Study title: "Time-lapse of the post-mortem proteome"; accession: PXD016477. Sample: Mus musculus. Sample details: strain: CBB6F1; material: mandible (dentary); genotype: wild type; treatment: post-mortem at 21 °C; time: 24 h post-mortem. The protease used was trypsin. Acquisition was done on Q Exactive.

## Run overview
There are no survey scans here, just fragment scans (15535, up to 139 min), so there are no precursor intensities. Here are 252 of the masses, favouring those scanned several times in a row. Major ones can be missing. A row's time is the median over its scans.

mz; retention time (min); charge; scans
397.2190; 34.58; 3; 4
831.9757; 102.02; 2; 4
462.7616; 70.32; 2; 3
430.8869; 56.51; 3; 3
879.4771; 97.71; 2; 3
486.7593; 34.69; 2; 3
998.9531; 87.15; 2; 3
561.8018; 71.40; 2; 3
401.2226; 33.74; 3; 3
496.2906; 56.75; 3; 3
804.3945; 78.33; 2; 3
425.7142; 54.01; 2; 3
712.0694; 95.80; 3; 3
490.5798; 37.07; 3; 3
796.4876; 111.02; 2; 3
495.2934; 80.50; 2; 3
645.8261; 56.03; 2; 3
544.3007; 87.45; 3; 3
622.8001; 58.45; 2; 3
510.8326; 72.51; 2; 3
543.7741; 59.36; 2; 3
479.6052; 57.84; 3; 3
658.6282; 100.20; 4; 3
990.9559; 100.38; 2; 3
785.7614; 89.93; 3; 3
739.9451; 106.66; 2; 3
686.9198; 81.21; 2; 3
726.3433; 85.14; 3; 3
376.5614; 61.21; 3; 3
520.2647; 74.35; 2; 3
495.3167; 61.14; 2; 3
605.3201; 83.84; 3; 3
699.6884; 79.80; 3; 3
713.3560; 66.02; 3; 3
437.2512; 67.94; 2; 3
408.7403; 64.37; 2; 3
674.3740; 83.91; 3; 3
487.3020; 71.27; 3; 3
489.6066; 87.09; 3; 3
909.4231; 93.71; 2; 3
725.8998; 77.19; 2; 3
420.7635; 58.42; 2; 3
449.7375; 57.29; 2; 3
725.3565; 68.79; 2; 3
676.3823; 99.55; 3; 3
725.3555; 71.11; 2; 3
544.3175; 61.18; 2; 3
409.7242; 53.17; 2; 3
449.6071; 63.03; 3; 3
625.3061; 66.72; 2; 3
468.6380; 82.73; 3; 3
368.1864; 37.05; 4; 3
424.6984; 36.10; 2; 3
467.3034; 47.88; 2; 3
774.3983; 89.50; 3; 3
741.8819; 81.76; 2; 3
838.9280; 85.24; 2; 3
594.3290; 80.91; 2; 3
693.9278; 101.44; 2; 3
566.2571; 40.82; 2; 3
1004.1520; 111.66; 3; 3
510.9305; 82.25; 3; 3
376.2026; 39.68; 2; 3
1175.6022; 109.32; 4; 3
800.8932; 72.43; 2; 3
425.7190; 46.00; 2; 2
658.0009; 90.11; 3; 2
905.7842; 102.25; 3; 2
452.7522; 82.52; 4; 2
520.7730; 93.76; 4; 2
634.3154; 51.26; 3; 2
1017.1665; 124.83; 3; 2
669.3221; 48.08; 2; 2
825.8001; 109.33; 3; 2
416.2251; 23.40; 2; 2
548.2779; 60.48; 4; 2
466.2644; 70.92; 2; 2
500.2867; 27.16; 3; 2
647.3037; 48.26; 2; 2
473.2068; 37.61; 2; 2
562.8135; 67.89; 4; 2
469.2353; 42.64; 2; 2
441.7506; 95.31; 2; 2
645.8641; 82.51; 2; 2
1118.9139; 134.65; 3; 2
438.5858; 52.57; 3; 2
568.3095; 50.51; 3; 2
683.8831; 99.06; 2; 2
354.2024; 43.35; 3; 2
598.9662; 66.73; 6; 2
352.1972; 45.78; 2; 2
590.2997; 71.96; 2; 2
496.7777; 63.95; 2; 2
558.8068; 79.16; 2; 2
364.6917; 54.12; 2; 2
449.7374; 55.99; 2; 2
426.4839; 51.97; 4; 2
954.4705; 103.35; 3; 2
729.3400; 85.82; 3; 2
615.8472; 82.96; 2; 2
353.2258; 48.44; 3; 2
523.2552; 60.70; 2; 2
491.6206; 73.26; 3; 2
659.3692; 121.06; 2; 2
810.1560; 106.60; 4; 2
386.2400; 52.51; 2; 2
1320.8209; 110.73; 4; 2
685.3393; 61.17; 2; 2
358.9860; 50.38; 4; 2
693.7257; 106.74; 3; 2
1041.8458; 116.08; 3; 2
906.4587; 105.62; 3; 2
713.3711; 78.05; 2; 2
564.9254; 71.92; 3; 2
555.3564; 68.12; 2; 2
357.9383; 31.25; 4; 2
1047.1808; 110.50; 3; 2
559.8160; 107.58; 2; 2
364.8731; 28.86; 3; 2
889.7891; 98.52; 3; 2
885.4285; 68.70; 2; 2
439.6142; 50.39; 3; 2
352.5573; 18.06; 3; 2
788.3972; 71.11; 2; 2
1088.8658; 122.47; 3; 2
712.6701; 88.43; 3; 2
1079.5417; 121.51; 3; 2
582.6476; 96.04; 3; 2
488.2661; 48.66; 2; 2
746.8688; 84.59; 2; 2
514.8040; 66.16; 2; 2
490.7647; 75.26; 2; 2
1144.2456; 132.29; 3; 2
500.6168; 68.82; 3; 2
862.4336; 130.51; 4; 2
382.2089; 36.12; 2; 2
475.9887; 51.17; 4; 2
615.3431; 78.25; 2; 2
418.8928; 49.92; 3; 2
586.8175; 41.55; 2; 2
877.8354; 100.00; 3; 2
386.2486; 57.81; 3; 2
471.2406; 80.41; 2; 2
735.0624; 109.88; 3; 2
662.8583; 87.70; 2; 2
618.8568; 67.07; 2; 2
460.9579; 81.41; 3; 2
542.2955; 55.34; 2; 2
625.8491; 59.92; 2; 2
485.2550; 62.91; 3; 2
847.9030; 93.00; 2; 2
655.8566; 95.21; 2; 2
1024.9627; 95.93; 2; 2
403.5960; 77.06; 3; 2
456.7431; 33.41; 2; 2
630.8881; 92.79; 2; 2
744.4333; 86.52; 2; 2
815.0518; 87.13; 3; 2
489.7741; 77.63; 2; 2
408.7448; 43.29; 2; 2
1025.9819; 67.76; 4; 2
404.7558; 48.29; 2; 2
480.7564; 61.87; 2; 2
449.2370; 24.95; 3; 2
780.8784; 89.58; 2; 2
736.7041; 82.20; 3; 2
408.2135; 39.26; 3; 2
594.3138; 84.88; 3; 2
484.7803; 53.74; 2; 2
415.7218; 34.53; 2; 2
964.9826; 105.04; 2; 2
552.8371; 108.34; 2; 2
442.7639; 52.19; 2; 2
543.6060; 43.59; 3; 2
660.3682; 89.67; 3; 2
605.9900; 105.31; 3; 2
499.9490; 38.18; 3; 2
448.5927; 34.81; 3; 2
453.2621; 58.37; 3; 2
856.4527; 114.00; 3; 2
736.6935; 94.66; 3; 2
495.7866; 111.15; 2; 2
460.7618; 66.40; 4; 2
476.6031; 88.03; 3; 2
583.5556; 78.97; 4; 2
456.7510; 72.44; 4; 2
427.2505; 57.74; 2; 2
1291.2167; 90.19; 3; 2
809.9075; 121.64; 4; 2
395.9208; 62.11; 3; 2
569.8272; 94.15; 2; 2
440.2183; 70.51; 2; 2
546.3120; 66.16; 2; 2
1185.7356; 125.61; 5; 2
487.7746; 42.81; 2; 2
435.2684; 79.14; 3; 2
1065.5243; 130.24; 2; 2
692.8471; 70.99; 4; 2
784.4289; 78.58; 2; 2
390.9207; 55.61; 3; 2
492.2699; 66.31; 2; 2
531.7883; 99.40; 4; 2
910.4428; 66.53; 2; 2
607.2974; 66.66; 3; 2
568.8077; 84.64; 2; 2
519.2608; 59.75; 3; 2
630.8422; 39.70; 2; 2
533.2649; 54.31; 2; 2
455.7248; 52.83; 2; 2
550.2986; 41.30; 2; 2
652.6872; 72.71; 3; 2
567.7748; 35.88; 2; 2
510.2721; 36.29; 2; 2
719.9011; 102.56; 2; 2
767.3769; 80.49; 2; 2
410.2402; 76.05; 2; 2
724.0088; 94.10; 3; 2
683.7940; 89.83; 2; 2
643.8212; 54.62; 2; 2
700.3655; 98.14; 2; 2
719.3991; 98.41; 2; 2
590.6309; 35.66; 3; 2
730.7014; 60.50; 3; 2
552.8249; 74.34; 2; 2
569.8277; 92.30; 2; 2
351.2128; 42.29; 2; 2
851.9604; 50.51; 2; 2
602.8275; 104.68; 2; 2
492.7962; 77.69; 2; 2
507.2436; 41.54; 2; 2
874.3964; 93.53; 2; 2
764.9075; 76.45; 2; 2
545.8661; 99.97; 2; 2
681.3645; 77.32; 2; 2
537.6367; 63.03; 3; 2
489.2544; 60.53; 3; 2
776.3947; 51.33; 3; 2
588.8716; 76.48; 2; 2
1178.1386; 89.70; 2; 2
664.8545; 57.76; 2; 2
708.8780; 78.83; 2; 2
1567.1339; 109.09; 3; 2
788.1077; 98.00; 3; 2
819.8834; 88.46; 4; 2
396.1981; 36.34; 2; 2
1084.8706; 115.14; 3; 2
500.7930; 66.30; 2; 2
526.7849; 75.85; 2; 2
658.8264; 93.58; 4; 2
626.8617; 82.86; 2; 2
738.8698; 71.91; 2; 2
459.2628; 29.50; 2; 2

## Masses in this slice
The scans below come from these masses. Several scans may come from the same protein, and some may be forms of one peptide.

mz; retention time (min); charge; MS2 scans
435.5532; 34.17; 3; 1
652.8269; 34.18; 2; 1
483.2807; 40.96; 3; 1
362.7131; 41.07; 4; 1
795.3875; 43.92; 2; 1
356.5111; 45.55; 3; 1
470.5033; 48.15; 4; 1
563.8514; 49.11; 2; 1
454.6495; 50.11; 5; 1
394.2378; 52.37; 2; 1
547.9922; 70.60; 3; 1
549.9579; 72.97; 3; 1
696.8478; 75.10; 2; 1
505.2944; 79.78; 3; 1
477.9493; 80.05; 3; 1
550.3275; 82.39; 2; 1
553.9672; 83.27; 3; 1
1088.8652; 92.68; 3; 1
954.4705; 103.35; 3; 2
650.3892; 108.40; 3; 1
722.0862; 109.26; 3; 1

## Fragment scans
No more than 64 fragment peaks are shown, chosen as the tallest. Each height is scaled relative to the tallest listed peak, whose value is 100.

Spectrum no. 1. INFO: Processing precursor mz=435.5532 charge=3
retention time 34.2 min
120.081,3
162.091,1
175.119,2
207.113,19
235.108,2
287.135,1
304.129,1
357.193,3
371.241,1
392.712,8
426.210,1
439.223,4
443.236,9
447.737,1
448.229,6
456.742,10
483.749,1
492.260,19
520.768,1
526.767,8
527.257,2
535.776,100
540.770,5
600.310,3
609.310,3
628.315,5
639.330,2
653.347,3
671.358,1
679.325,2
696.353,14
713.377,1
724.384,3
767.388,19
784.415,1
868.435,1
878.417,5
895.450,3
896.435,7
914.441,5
Sequence: SFSAQAGGRPGNR
Match confidence: high, 99%
Not ruled out: none in contention
Protein: Collagen, type XXII, alpha 1 (Col22a1, E9Q7P1)
Matched peaks: 120.081 (immonium F) | 175.119 (y1+) | 207.113 (a2+) | 235.108 (b2+) | 287.135 (int. SAQ) | 304.129 (b3-H2O+) | 357.193 (y7++) | 392.712 (y8++) | 426.210 (y4-NH3+) | 443.236 (y4+) | 448.229 (y9-NH3++) | 456.742 (y9++) | 483.749 (y10-NH3++) | 492.260 (y10++) | 526.767 (y11-H2O++) | 535.776 (y11++) | 600.310 (y12-H2O++) | 609.310 (y12++) | 639.330 (y6-NH3+) | 696.353 (y7-NH3+) | 713.377 (y7+) | 767.388 (y8-NH3+) | 784.415 (y8+) | 895.450 (y9-NH3+)

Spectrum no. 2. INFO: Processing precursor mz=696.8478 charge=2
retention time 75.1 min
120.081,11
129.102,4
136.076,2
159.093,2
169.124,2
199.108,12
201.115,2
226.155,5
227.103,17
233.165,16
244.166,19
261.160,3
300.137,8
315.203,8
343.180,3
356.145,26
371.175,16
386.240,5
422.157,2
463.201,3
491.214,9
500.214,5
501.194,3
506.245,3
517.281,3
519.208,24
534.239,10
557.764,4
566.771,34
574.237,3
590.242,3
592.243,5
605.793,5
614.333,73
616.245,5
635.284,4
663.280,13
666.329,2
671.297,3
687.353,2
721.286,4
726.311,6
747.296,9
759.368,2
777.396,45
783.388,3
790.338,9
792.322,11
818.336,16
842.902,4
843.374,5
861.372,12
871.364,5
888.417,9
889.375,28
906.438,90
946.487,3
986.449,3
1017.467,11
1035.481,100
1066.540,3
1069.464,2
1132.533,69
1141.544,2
Sequence: FLPEEYPMAAPK
Match confidence: high, 99%
Not ruled out: none in contention
Protein: Ubiquitin-conjugating enzyme E2 N (Ube2n, P61089)
Matched peaks: 120.081 (immonium F) | 129.102 (y1-H2O+) | 136.076 (immonium Y) | 199.108 (int. PE-CO) | 226.155 (y2-H2O+) | 227.103 (int. PE) | 233.165 (a2+) | 244.166 (y2+) | 261.160 (b2+) | 300.137 (int. PMA) | 315.203 (y3+) | 356.145 (int. PEE) | 371.175 (int. PMAA) | 386.240 (y4+) | 422.157 (int. EEY) | 463.201 (int. YPMA) | 517.281 (y5+) | 519.208 (int. PEEY) | 557.764 (y10-H2O++) | 566.771 (y10++) | 614.333 (y6+) | 777.396 (y7+) | 906.438 (y8+) | 1017.467 (y9-H2O+) | 1035.481 (y9+) | 1132.533 (y10+)

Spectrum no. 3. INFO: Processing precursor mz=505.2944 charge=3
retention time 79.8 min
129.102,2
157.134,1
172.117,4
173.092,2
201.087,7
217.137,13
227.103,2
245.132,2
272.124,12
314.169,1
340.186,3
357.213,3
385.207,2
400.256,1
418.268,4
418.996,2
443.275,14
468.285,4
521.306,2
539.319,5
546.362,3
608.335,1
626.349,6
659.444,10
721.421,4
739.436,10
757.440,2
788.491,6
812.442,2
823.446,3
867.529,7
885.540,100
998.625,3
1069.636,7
Sequence: MIAEAIPELKASIK
Match confidence: high, 99%
Not ruled out: none in contention
Protein: Malate dehydrogenase, mitochondrial (Mdh2, P08249)
Matched peaks: 129.102 (y1-H2O+) | 173.092 (int. AE-CO) | 201.087 (int. AE) | 217.137 (a2+) | 227.103 (int. PE) | 245.132 (b2+) | 272.124 (int. AEA) | 314.169 (int. IAE) | 340.186 (int. IPE) | 385.207 (int. IAEA) | 400.256 (y4-H2O+) | 418.268 (y4+) | 443.275 (y8++) | 468.285 (int. PELK) | 539.319 (int. PELKA) | 546.362 (y5+) | 626.349 (int. PELKAS) | 659.444 (y6+) | 757.440 (p++) | 788.491 (y7+) | 867.529 (y8-H2O+) | 885.540 (y8+) | 998.625 (y9+)

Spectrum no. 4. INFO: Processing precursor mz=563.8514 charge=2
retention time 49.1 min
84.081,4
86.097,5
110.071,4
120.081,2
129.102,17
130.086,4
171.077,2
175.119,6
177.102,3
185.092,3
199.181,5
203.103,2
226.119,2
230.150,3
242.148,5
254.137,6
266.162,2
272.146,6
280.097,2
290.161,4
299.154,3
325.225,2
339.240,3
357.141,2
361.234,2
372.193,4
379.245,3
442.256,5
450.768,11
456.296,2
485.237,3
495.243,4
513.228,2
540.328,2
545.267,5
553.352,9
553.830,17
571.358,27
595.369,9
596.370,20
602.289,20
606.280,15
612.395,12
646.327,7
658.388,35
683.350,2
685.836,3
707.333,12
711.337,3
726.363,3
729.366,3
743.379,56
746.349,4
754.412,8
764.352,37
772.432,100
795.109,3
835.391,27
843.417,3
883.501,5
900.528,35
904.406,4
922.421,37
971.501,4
Sequence: LLKNSPLVSR
Match confidence: high, 99%
Not ruled out: none in contention
Protein: Malate dehydrogenase, mitochondrial (Mdh2, P08249)
Matched peaks: 84.081 (immonium K-NH3) | 86.097 (immonium L/I) | 175.119 (y1+) | 199.181 (a2+) | 442.256 (y8-NH3++) | 450.768 (y8++) | 456.296 (y4-H2O+) | 553.352 (y5-H2O+) | 571.358 (y5+) | 658.388 (y6+) | 772.432 (y7+) | 883.501 (y8-NH3+) | 900.528 (y8+)

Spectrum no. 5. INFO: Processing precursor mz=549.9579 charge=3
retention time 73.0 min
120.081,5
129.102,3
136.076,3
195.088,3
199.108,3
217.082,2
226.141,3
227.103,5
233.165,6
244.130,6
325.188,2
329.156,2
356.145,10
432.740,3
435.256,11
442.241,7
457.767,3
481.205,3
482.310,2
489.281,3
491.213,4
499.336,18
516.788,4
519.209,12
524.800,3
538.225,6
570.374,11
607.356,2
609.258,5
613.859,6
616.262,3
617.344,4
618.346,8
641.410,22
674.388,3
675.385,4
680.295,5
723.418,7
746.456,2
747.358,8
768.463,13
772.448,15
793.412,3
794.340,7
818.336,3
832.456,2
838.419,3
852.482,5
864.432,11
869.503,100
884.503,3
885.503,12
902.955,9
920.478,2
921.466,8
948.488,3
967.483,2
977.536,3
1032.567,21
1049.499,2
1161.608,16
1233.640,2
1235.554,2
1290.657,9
Relative to scan 2, the neutral mass is about 255.17 Da heavier. Shifted by that mass: scan 2's y2+ to 499.336 (y4+ here), y3+ to 570.374 (y5+ here), y4+ to 641.410 (y6+ here), y5+ to 772.448 (y7+ here), y6+ to 869.503 (y8+ here).
Sequence: FLPEEYPMAAPKVR
Match confidence: high, 99%
Not ruled out: none in contention
Protein: Ubiquitin-conjugating enzyme E2 N (Ube2n, P61089)
Matched peaks: 120.081 (immonium F) | 136.076 (immonium Y) | 199.108 (int. PE-CO) | 227.103 (int. PE) | 233.165 (a2+) | 356.145 (int. PEE) | 435.256 (y8++) | 482.310 (y4-NH3+) | 499.336 (y4+) | 516.788 (y9++) | 519.209 (int. PEEY) | 570.374 (y5+) | 616.262 (int. PEEYP) | 641.410 (y6+) | 772.448 (y7+) | 852.482 (y8-NH3+) | 869.503 (y8+) | 1032.567 (y9+) | 1161.608 (y10+) | 1290.657 (y11+)

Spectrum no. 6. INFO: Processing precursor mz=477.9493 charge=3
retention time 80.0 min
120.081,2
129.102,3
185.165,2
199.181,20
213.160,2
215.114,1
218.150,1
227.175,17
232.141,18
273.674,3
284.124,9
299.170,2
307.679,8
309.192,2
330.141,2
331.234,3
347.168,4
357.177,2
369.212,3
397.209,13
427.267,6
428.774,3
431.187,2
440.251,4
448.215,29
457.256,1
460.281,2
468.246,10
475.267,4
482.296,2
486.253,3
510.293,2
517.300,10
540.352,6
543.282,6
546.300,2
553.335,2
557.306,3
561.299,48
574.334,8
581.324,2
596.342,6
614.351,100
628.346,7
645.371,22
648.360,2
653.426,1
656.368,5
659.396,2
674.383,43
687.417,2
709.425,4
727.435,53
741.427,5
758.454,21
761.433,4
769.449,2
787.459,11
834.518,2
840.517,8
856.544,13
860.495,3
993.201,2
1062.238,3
Sequence: AFKQVAILLTDGR
Match confidence: high, 99%
Not ruled out: none in contention
Protein: Collagen, type XXII, alpha 1 (Col22a1, E9Q7P1)
Matched peaks: 120.081 (immonium F) | 199.181 (int. IL-CO) | 215.114 (y2-NH3+) | 227.175 (int. IL) | 232.141 (y2+) | 299.170 (int. QVA) | 330.141 (y3-NH3+) | 347.168 (y3+) | 427.267 (b8-H2O++) | 431.187 (y4-NH3+) | 448.215 (y4+) | 457.256 (b4-H2O+) | 475.267 (b4+) | 557.306 (b5-NH3+) | 561.299 (y5+) | 574.334 (b5+) | 628.346 (b6-NH3+) | 645.371 (b6+) | 656.368 (y6-H2O+) | 674.383 (y6+) | 741.427 (b7-NH3+) | 758.454 (b7+) | 769.449 (y7-H2O+)

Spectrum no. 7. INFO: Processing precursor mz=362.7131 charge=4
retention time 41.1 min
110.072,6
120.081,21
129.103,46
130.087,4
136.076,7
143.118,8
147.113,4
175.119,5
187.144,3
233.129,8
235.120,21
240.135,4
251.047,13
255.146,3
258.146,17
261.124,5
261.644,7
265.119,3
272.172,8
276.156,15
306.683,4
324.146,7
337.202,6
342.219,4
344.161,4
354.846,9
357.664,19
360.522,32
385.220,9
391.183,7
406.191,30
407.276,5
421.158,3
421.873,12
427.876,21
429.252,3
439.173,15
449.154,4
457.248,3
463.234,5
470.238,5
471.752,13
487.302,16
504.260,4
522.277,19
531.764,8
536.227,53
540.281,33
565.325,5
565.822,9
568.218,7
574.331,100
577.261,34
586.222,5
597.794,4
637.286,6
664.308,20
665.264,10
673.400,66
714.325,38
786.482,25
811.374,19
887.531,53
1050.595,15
Sequence: ATKPYTIVSSKPR
Match confidence: high, 99%
Not ruled out: none in contention
Protein: NADH dehydrogenase [ubiquinone] 1 beta subcomplex subunit 6 (Ndufb6, Q3UIU2)
Matched peaks: 136.076 (immonium Y) | 175.119 (y1+) | 255.146 (y2-NH3+) | 272.172 (y2+) | 337.202 (y6++) | 487.302 (y4+) | 565.325 (y10-H2O++) | 574.331 (y5+) | 673.400 (y6+) | 786.482 (y7+) | 887.531 (y8+) | 1050.595 (y9+)

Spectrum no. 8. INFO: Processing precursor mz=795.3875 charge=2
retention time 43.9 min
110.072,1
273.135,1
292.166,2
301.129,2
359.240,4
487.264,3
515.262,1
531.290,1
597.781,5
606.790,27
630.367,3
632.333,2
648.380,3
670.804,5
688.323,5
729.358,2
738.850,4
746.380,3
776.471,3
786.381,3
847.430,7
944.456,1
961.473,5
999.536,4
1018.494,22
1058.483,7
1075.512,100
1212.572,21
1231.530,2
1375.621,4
Sequence: ITYHGGNTNTGDALR
Match confidence: high, 99%
Not ruled out: none in contention
Protein: Collagen, type XXII, alpha 1 (Col22a1, E9Q7P1)
Matched peaks: 110.072 (immonium H) | 273.135 (int. YH-CO) | 301.129 (int. YH) | 359.240 (y3+) | 487.264 (a4+) | 515.262 (b4+) | 531.290 (y5+) | 597.781 (y12-H2O++) | 606.790 (y12++) | 632.333 (y6+) | 688.323 (y13++) | 729.358 (y7-NH3+) | 738.850 (y14++) | 746.380 (y7+) | 786.381 (p-H2O++) | 847.430 (y8+) | 961.473 (y9+) | 1018.494 (y10+) | 1058.483 (y11-NH3+) | 1075.512 (y11+) | 1212.572 (y12+) | 1231.530 (b12+)

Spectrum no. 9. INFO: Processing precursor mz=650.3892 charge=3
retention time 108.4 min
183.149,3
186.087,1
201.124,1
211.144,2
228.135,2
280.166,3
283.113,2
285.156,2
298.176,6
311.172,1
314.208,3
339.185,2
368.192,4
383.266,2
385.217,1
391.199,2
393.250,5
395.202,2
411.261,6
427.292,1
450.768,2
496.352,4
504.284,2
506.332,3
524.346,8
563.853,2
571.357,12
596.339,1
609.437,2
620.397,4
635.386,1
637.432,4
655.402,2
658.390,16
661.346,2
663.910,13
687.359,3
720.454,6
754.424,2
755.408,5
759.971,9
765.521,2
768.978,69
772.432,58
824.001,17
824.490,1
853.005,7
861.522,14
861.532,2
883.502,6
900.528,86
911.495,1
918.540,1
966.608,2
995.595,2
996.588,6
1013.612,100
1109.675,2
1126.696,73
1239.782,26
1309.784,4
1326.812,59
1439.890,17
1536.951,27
Relative to scan 4, the neutral mass is about 822.46 Da heavier. Recurring here: that scan's y5+, y6+, y7+, y8+ and y8++.
Sequence: GGIGQPLSLLLKNSPLVSR
Match confidence: high, 99%
Not ruled out: none in contention
Protein: Malate dehydrogenase, mitochondrial (Mdh2, P08249)
Matched peaks: 183.149 (int. PL-CO) | 186.087 (int. GQ) | 201.124 (int. LS) | 211.144 (int. PL) | 228.135 (b3+) | 280.166 (int. PLS-H2O) | 285.156 (b4+) | 298.176 (int. PLS) | 314.208 (int. LSL) | 395.202 (b5-H2O+) | 411.261 (int. PLSL) | 427.292 (int. LSLL) | 450.768 (y8++) | 524.346 (int. PLSLL) | 563.853 (y10++) | 571.357 (y5+) | 620.397 (y11++) | 637.432 (int. PLSLLL) | 655.402 (y12-NH3++) | 658.390 (y6+) | 663.910 (y12++) | 720.454 (y13++) | 754.424 (y7-H2O+) | 755.408 (y7-NH3+) | 759.971 (y14-H2O++) | 768.978 (y14++) | 772.432 (y7+) | 824.001 (y15-H2O++) | 824.490 (y15-NH3++) | 853.005 (y16-NH3++) | 861.522 (y16++) | 883.502 (y8-NH3+) | 900.528 (y8+) | 918.540 (b10-H2O+) | 995.595 (y9-H2O+) | 996.588 (y9-NH3+) | 1013.612 (y9+) | 1109.675 (y10-NH3+) | 1126.696 (y10+) | 1239.782 (y11+) | 1309.784 (y12-NH3+) | 1326.812 (y12+) | 1439.890 (y13+) | 1536.951 (y14+)

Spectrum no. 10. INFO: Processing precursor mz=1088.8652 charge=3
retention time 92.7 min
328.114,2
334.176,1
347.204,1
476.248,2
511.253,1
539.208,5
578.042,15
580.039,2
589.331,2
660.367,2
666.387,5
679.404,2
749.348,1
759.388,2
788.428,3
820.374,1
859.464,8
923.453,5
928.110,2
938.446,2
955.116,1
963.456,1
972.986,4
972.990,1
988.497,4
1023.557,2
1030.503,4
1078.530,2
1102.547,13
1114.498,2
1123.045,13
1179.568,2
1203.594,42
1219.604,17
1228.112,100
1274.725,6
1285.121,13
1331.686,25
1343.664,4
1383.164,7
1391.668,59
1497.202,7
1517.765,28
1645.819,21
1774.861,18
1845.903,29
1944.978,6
Sequence: LSAPNPDDPLANDVAEQWKTNEAQAIETAR
Match confidence: high, 99%
Not ruled out: none in contention
Protein: Ubiquitin-conjugating enzyme E2 N (Ube2n, P61089)
Matched peaks: 328.114 (int. PDD) | 347.204 (y3+) | 476.248 (y4+) | 511.253 (int. PLAND) | 539.208 (int. PNPDD) | 589.331 (y5+) | 660.367 (y6+) | 759.388 (y13++) | 788.428 (y7+) | 859.464 (y8+) | 923.453 (y16++) | 972.990 (y17++) | 988.497 (y9+) | 1030.503 (y18++) | 1078.530 (y19-H2O++) | 1102.547 (y10+) | 1123.045 (y20++) | 1203.594 (y11+) | 1219.604 (y22-NH3++) | 1228.112 (y22++) | 1331.686 (y12+) | 1383.164 (y25-NH3++) | 1391.668 (y25++) | 1497.202 (y27++) | 1517.765 (y13+) | 1645.819 (y14+) | 1774.861 (y15+) | 1845.903 (y16+) | 1944.978 (y17+)

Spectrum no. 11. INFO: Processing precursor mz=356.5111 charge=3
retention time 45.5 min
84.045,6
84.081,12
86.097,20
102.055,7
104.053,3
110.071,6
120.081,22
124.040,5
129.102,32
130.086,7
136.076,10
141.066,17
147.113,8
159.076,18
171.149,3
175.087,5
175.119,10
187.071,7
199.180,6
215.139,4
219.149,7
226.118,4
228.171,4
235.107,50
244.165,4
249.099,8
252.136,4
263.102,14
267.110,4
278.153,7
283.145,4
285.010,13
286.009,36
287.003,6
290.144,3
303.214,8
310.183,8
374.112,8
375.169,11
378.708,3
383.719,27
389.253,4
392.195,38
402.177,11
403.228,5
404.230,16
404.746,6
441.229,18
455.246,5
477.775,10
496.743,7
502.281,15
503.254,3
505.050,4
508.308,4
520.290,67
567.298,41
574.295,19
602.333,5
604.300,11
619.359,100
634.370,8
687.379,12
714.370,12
Sequence: GEDFVKNMK
Match confidence: high, 99%
Not ruled out: none in contention
Protein: Malate dehydrogenase, mitochondrial (Mdh2, P08249)
Matched peaks: 84.045 (immonium E-H2O) | 84.081 (immonium K-NH3) | 102.055 (immonium E) | 104.053 (immonium M) | 120.081 (immonium F) | 129.102 (y1-H2O+) | 130.086 (y1-NH3+) | 147.113 (y1+) | 159.076 (a2+) | 187.071 (b2+) | 228.171 (int. VK) | 235.107 (int. DF-CO) | 252.136 (y4-NH3++) | 263.102 (int. DF) | 278.153 (y2+) | 310.183 (y5++) | 375.169 (y3-NH3+) | 383.719 (y6++) | 392.195 (y3+) | 441.229 (y7++) | 496.743 (y8-H2O++) | 502.281 (y4-H2O+) | 520.290 (y4+) | 602.333 (y5-NH3+) | 619.359 (y5+)

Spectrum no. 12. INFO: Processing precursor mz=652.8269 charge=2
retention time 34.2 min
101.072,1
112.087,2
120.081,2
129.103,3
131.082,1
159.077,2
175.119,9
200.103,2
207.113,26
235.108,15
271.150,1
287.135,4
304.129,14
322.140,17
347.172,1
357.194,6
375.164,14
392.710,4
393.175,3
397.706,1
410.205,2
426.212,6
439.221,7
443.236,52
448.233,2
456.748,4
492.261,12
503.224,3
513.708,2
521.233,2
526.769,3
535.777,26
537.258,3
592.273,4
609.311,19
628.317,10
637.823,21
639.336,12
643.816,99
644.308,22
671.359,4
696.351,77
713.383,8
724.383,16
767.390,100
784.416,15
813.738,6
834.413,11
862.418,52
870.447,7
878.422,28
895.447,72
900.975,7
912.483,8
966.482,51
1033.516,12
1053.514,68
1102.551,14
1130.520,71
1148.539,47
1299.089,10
The same neutral mass as scan 1, at another charge and at about the same time. Shared peaks include scan 1's y4+, y7+, y7++, y8+, y8++, y10++, y11++ and y12++.
Sequence: SFSAQAGGRPGNR
Match confidence: high, 99%
Not ruled out: none in contention
Protein: Collagen, type XXII, alpha 1 (Col22a1, E9Q7P1)
Matched peaks: 101.072 (immonium Q) | 112.087 (immonium R-NH3) | 120.081 (immonium F) | 131.082 (int. SA-CO) | 159.077 (int. SA) | 175.119 (y1+) | 200.103 (int. AQ) | 207.113 (a2+) | 235.108 (b2+) | 271.150 (y2-H2O+) | 287.135 (int. SAQ) | 304.129 (b3-H2O+) | 322.140 (b3+) | 357.194 (y7++) | 375.164 (b4-H2O+) | 392.710 (y8++) | 393.175 (b4+) | 426.212 (y4-NH3+) | 443.236 (y4+) | 448.233 (y9-NH3++) | 492.261 (y10++) | 503.224 (b5-H2O+) | 521.233 (b5+) | 526.769 (y11-H2O++) | 535.777 (y11++) | 592.273 (b6+) | 609.311 (y12++) | 639.336 (y6-NH3+) | 643.816 (p-H2O++) | 644.308 (p-NH3++) | 696.351 (y7-NH3+) | 713.383 (y7+) | 767.390 (y8-NH3+) | 784.416 (y8+) | 862.418 (b9+) | 895.447 (y9-NH3+) | 912.483 (y9+) | 966.482 (y10-NH3+) | 1053.514 (y11-NH3+)

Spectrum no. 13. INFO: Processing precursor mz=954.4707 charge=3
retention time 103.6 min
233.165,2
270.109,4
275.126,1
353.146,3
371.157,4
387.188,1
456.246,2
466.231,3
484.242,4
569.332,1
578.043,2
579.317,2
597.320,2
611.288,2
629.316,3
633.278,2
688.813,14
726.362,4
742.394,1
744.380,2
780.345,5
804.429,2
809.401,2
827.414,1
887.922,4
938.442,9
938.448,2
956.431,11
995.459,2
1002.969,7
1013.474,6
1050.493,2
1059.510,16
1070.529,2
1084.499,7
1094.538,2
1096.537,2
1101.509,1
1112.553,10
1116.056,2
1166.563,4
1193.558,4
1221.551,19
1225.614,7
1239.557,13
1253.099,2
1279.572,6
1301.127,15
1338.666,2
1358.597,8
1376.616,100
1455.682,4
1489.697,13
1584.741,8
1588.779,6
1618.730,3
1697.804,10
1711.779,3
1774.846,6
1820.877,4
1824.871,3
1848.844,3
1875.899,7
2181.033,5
Sequence: IFPGDTILETGEVIPPMRDFPDQHH
Match confidence: high, 99%
Not ruled out: none in contention
Protein: NADH dehydrogenase [ubiquinone] 1 beta subcomplex subunit 6 (Ndufb6, Q3UIU2)
Matched peaks: 233.165 (a2+) | 270.109 (int. PGD) | 275.126 (y2-H2O+) | 371.157 (int. PGDT) | 387.188 (int. GDTI) | 484.242 (int. PGDTI) | 633.278 (y5+) | 688.813 (y11++) | 744.380 (b7+) | 780.345 (y6+) | 887.922 (y15++) | 938.442 (y16++) | 1002.969 (y17++) | 1050.493 (y18-H2O++) | 1059.510 (y18++) | 1116.056 (y19++) | 1166.563 (y20++) | 1279.572 (y10+) | 1301.127 (y23++) | 1358.597 (y11-H2O+) | 1376.616 (y11+) | 1489.697 (y12+) | 1588.779 (y13+) | 1774.846 (y15+) | 1875.899 (y16+)

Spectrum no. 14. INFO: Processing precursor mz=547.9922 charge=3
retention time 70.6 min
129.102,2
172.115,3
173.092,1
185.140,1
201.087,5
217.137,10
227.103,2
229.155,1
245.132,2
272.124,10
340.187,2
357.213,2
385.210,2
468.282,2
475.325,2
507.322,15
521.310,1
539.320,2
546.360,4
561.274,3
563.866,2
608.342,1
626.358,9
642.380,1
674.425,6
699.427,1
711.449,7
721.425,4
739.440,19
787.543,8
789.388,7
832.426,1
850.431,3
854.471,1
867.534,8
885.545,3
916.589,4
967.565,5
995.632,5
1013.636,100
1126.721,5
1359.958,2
Relative to scan 3, the neutral mass is about 128.09 Da heavier. Recurring here: that scan's b2+. Moved by the same mass, divided by the ion's charge: that scan's y4+ to 546.360 (y5+ here), y6+ to 787.543 (y7+ here), y7+ to 916.589 (y8+ here), y8+ to 1013.636 (y9+ here), y8++ to 507.322 (y9++ here).
Sequence: MIAEAIPELKASIKK
Match confidence: high, 99%
Not ruled out: none in contention
Protein: Malate dehydrogenase, mitochondrial (Mdh2, P08249)
Matched peaks: 129.102 (y1-H2O+) | 173.092 (int. AE-CO) | 201.087 (int. AE) | 217.137 (a2+) | 227.103 (int. PE) | 245.132 (b2+) | 272.124 (int. AEA) | 340.187 (int. IPE) | 385.210 (int. IAEA) | 468.282 (int. PELK) | 475.325 (y4+) | 507.322 (y9++) | 539.320 (int. PELKA) | 546.360 (y5+) | 563.866 (y10++) | 699.427 (y13++) | 787.543 (y7+) | 916.589 (y8+) | 995.632 (y9-H2O+) | 1013.636 (y9+) | 1126.721 (y10+)

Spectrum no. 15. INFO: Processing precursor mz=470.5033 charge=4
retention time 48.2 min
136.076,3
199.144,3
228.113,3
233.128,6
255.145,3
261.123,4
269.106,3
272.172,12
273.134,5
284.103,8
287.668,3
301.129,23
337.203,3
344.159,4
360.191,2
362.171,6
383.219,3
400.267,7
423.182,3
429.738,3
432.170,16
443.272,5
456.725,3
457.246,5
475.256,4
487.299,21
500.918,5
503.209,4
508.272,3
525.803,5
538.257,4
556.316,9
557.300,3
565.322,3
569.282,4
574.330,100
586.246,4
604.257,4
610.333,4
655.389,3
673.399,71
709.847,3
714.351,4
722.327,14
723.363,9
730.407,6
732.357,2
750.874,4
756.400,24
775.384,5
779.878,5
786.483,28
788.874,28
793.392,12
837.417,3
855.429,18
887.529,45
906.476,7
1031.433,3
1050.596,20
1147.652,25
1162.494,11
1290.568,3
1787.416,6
Against scan 7, this peptide measures about 431.16 Da heavier. Recurring here: that scan's y2+, y4+, y5+, y6+, y6++, y7+, y8+ and y9+.
Sequence: YHMATKPYTIVSSKPR
Match confidence: high, 99%
Not ruled out: none in contention
Protein: NADH dehydrogenase [ubiquinone] 1 beta subcomplex subunit 6 (Ndufb6, Q3UIU2)
Matched peaks: 136.076 (immonium Y) | 233.128 (int. PY-CO) | 255.145 (y2-NH3+) | 261.123 (int. PY) | 269.106 (int. HM) | 272.172 (y2+) | 273.134 (a2+) | 287.668 (y5++) | 301.129 (b2+) | 337.203 (y6++) | 344.159 (int. PYT-H2O) | 362.171 (int. PYT) | 383.219 (y10+++) | 400.267 (y3+) | 429.738 (y15++++) | 432.170 (b3+) | 475.256 (int. PYTI) | 487.299 (y4+) | 503.209 (b4+) | 525.803 (y9++) | 538.257 (b9-H2O++) | 556.316 (y5-H2O+) | 557.300 (y5-NH3+) | 565.322 (y10-H2O++) | 574.330 (y5+) | 586.246 (b5-H2O+) | 604.257 (b5+) | 655.389 (y6-H2O+) | 673.399 (y6+) | 732.357 (b6+) | 786.483 (y7+) | 887.529 (y8+) | 1050.596 (y9+) | 1147.652 (y10+)

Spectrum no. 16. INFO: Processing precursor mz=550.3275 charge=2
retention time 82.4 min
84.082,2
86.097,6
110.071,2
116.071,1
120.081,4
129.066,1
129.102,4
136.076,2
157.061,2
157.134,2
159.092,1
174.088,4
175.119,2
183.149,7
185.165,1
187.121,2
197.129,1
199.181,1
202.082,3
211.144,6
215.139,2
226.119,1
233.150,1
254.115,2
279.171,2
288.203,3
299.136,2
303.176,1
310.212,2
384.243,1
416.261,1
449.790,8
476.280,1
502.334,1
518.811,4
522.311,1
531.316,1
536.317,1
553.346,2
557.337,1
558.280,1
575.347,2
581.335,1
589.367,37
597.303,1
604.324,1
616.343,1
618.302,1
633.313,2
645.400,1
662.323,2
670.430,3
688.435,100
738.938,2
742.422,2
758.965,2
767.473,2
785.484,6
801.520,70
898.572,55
Sequence: NSPLVSRLTL
Match confidence: high, 99%
Not ruled out: none in contention
Protein: Malate dehydrogenase, mitochondrial (Mdh2, P08249)
Matched peaks: 86.097 (immonium L/I) | 174.088 (a2+) | 183.149 (int. PL-CO) | 202.082 (b2+) | 211.144 (int. PL) | 215.139 (y2-H2O+) | 233.150 (y2+) | 299.136 (b3+) | 310.212 (int. PLV) | 449.790 (y8++) | 502.334 (y4+) | 553.346 (int. PLVSR) | 589.367 (y5+) | 670.430 (y6-H2O+) | 688.435 (y6+) | 801.520 (y7+) | 898.572 (y8+)

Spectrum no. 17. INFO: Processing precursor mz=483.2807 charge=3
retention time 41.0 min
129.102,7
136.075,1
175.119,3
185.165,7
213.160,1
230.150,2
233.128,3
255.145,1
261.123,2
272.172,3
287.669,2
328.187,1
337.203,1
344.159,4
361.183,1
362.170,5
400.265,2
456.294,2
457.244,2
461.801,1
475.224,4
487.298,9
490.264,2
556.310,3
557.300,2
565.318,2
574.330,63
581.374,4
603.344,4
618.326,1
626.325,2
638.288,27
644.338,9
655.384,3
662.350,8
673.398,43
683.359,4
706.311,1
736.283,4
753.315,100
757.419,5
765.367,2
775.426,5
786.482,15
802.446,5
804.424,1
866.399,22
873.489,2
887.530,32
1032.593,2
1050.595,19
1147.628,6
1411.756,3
Same neutral mass as scan 7, in a different charge state and at about the same time. Recurring here: that scan's y2+, y4+, y5+, y6+, y6++, y7+, y8+ and y9+.
Sequence: ATKPYTIVSSKPR
Match confidence: high, 99%
Not ruled out: none in contention
Protein: NADH dehydrogenase [ubiquinone] 1 beta subcomplex subunit 6 (Ndufb6, Q3UIU2)
Matched peaks: 136.075 (immonium Y) | 175.119 (y1+) | 185.165 (int. IV-CO) | 213.160 (int. IV) | 230.150 (int. TK) | 233.128 (int. PY-CO) | 255.145 (y2-NH3+) | 261.123 (int. PY) | 272.172 (y2+) | 287.669 (y5++) | 337.203 (y6++) | 344.159 (int. PYT-H2O) | 362.170 (int. PYT) | 400.265 (y3+) | 487.298 (y4+) | 490.264 (int. TKPY) | 557.300 (y5-NH3+) | 565.318 (y10-H2O++) | 574.330 (y5+) | 644.338 (b6-H2O+) | 655.384 (y6-H2O+) | 662.350 (b6+) | 673.398 (y6+) | 757.419 (b7-H2O+) | 775.426 (b7+) | 786.482 (y7+) | 887.530 (y8+) | 1050.595 (y9+)

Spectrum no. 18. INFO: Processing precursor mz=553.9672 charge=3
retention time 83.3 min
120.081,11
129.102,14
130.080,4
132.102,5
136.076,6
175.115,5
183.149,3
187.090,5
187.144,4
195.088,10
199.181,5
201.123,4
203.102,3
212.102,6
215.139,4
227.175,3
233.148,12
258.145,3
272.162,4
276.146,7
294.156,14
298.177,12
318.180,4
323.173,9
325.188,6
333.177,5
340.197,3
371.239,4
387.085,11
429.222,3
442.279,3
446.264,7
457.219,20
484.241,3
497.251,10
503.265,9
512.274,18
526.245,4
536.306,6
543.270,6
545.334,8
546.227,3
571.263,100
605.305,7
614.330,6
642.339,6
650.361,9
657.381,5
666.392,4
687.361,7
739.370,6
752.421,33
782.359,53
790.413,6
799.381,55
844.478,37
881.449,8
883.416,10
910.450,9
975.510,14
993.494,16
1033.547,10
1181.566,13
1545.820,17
Sequence: HGVYNPNKIFGVTTL
Match confidence: high, 99%
Not ruled out: none in contention
Protein: Malate dehydrogenase, mitochondrial (Mdh2, P08249)
Matched peaks: 120.081 (immonium F) | 132.102 (y1+) | 136.076 (immonium Y) | 195.088 (b2+) | 201.123 (int. VT) | 203.102 (int. TT) | 212.102 (int. NP) | 215.139 (y2-H2O+) | 233.148 (y2+) | 258.145 (int. GVT) | 276.146 (b3-H2O+) | 294.156 (b3+) | 318.180 (int. IFG) | 340.197 (int. PNK) | 429.222 (a4+) | 457.219 (b4+) | 503.265 (b9-H2O++) | 512.274 (b9++) | 536.306 (y10-H2O++) | 543.270 (a5+) | 571.263 (b5+) | 605.305 (b11-H2O++) | 782.359 (b7+) | 910.450 (b8+)

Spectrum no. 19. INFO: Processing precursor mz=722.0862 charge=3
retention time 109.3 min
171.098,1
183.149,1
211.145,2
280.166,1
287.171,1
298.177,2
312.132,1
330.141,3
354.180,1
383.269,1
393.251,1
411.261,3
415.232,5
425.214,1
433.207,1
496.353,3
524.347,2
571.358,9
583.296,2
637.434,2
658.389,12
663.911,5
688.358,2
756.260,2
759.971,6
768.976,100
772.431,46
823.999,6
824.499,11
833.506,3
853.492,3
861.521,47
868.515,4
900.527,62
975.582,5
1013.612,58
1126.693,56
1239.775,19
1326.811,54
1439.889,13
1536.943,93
Relative to scan 9, the neutral mass is about 215.09 Da heavier. Recurring here: that scan's y10+, y11+, y12+, y12++, y13+, y14+, y14++ and y16++.
Sequence: GASGGIGQPLSLLLKNSPLVSR
Match confidence: high, 99%
Not ruled out: none in contention
Protein: Malate dehydrogenase, mitochondrial (Mdh2, P08249)
Matched peaks: 183.149 (int. PL-CO) | 211.145 (int. PL) | 280.166 (int. PLS-H2O) | 298.177 (int. PLS) | 312.132 (b5-H2O+) | 330.141 (b5+) | 411.261 (int. PLSL) | 425.214 (b6-H2O+) | 524.347 (int. PLSLL) | 571.358 (y5+) | 658.389 (y6+) | 663.911 (y12++) | 759.971 (y14-H2O++) | 768.976 (y14++) | 772.431 (y7+) | 823.999 (y15-H2O++) | 824.499 (y15-NH3++) | 861.521 (y16++) | 900.527 (y8+) | 1013.612 (y9+) | 1126.693 (y10+) | 1239.775 (y11+) | 1326.811 (y12+) | 1439.889 (y13+) | 1536.943 (y14+)

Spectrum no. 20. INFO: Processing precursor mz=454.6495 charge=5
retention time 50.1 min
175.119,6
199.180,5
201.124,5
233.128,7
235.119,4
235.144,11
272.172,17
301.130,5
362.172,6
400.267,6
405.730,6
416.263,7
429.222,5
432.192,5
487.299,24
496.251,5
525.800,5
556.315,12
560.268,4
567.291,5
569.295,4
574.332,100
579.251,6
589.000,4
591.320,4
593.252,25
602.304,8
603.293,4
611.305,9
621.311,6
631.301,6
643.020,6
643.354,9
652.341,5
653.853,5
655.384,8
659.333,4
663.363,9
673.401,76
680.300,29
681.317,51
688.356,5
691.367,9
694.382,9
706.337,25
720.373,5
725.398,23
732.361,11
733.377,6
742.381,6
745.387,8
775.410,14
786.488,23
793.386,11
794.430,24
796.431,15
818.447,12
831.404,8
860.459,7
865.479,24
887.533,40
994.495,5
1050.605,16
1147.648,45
Relative to scan 15, the neutral mass is about 390.23 Da heavier. Recurring here: that scan's y4+, y5+, y6+, y7+, y8+, y9+, y9++ and y10+.
Sequence: YVKYHMATKPYTIVSSKPR
Match confidence: high, 99%
Not ruled out: none in contention
Protein: NADH dehydrogenase [ubiquinone] 1 beta subcomplex subunit 6 (Ndufb6, Q3UIU2)
Matched peaks: 175.119 (y1+) | 235.144 (a2+) | 272.172 (y2+) | 301.130 (int. YH) | 362.172 (int. PYT) | 400.267 (y3+) | 429.222 (int. KYH) | 487.299 (y4+) | 525.800 (y9++) | 560.268 (int. KYHM) | 574.332 (y5+) | 655.384 (y6-H2O+) | 673.401 (y6+) | 733.377 (b12-H2O++) | 742.381 (b12++) | 786.488 (y7+) | 887.533 (y8+) | 1050.605 (y9+) | 1147.648 (y10+)

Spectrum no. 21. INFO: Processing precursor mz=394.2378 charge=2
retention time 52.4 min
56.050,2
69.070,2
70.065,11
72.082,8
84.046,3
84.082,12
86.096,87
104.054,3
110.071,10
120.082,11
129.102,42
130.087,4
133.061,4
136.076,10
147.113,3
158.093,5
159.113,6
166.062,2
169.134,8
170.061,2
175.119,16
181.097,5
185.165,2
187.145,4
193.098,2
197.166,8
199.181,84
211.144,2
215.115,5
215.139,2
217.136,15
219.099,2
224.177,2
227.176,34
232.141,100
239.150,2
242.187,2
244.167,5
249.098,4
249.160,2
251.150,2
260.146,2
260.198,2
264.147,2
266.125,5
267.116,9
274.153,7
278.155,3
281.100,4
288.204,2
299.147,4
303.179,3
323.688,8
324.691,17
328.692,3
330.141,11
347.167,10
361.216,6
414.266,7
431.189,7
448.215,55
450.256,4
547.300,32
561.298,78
Sequence: ILLTDGR
Match confidence: low, 45%
Not ruled out: IIITDGR, low, 45%; LILDSAR, very low, 10%
Protein: Collagen, type XXII, alpha 1 (Col22a1, E9Q7P1)
Matched peaks (first sequence): 86.096 (immonium L/I) | 158.093 (y1-NH3+) | 175.119 (y1+) | 187.145 (int. LT-CO) | 199.181 (a2+) | 215.115 (y2-NH3+) | 215.139 (int. LT) | 227.176 (b2+) | 232.141 (y2+) | 328.692 (y6-H2O++) | 330.141 (y3-NH3+) | 347.167 (y3+) | 431.189 (y4-NH3+) | 448.215 (y4+) | 561.298 (y5+)

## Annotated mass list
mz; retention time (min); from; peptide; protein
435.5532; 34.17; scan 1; SFSAQAGGRPGNR; Col22a1
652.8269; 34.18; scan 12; SFSAQAGGRPGNR; Col22a1
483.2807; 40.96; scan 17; ATKPYTIVSSKPR; Ndufb6
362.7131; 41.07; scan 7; ATKPYTIVSSKPR; Ndufb6
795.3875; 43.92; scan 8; ITYHGGNTNTGDALR; Col22a1
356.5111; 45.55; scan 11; GEDFVKNMK; Mdh2
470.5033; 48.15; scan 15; YHMATKPYTIVSSKPR; Ndufb6
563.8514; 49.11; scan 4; LLKNSPLVSR; Mdh2
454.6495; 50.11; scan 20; YVKYHMATKPYTIVSSKPR; Ndufb6
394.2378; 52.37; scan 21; ILLTDGR (I or L uncertain); Col22a1
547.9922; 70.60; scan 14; MIAEAIPELKASIKK; Mdh2
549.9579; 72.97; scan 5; FLPEEYPMAAPKVR; Ube2n
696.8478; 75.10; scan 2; FLPEEYPMAAPK; Ube2n
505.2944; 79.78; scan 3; MIAEAIPELKASIK; Mdh2
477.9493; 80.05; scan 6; AFKQVAILLTDGR; Col22a1
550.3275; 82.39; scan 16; NSPLVSRLTL; Mdh2
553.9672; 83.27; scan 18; HGVYNPNKIFGVTTL; Mdh2
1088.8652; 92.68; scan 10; LSAPNPDDPLANDVAEQWKTNEAQAIETAR; Ube2n
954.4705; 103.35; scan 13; IFPGDTILETGEVIPPMRDFPDQHH; Ndufb6
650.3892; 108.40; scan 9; GGIGQPLSLLLKNSPLVSR; Mdh2
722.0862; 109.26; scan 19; GASGGIGQPLSLLLKNSPLVSR; Mdh2

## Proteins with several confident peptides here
- Scans 1, 6, 8, 12 and 21: 4 peptides of Collagen, type XXII, alpha 1 (Col22a1, E9Q7P1). These scans cover residues 117-131 and 137-162 of its 1613 residues.
- Scans 2, 5 and 10: 3 peptides of Ubiquitin-conjugating enzyme E2 N (Ube2n, P61089). These scans cover residues 57-70 and 112-141 of its 152 residues.
- Scans 3, 4, 9, 11, 14, 16, 18 and 19: 8 peptides of Malate dehydrogenase, mitochondrial (Mdh2, P08249). These scans cover residues 31-55, 158-172 and 315-338 of its 338 residues.
- Scans 7, 13, 15, 17 and 20: 4 peptides of NADH dehydrogenase [ubiquinone] 1 beta subcomplex subunit 6 (Ndufb6, Q3UIU2). These scans cover residues 85-128 of its 128 residues.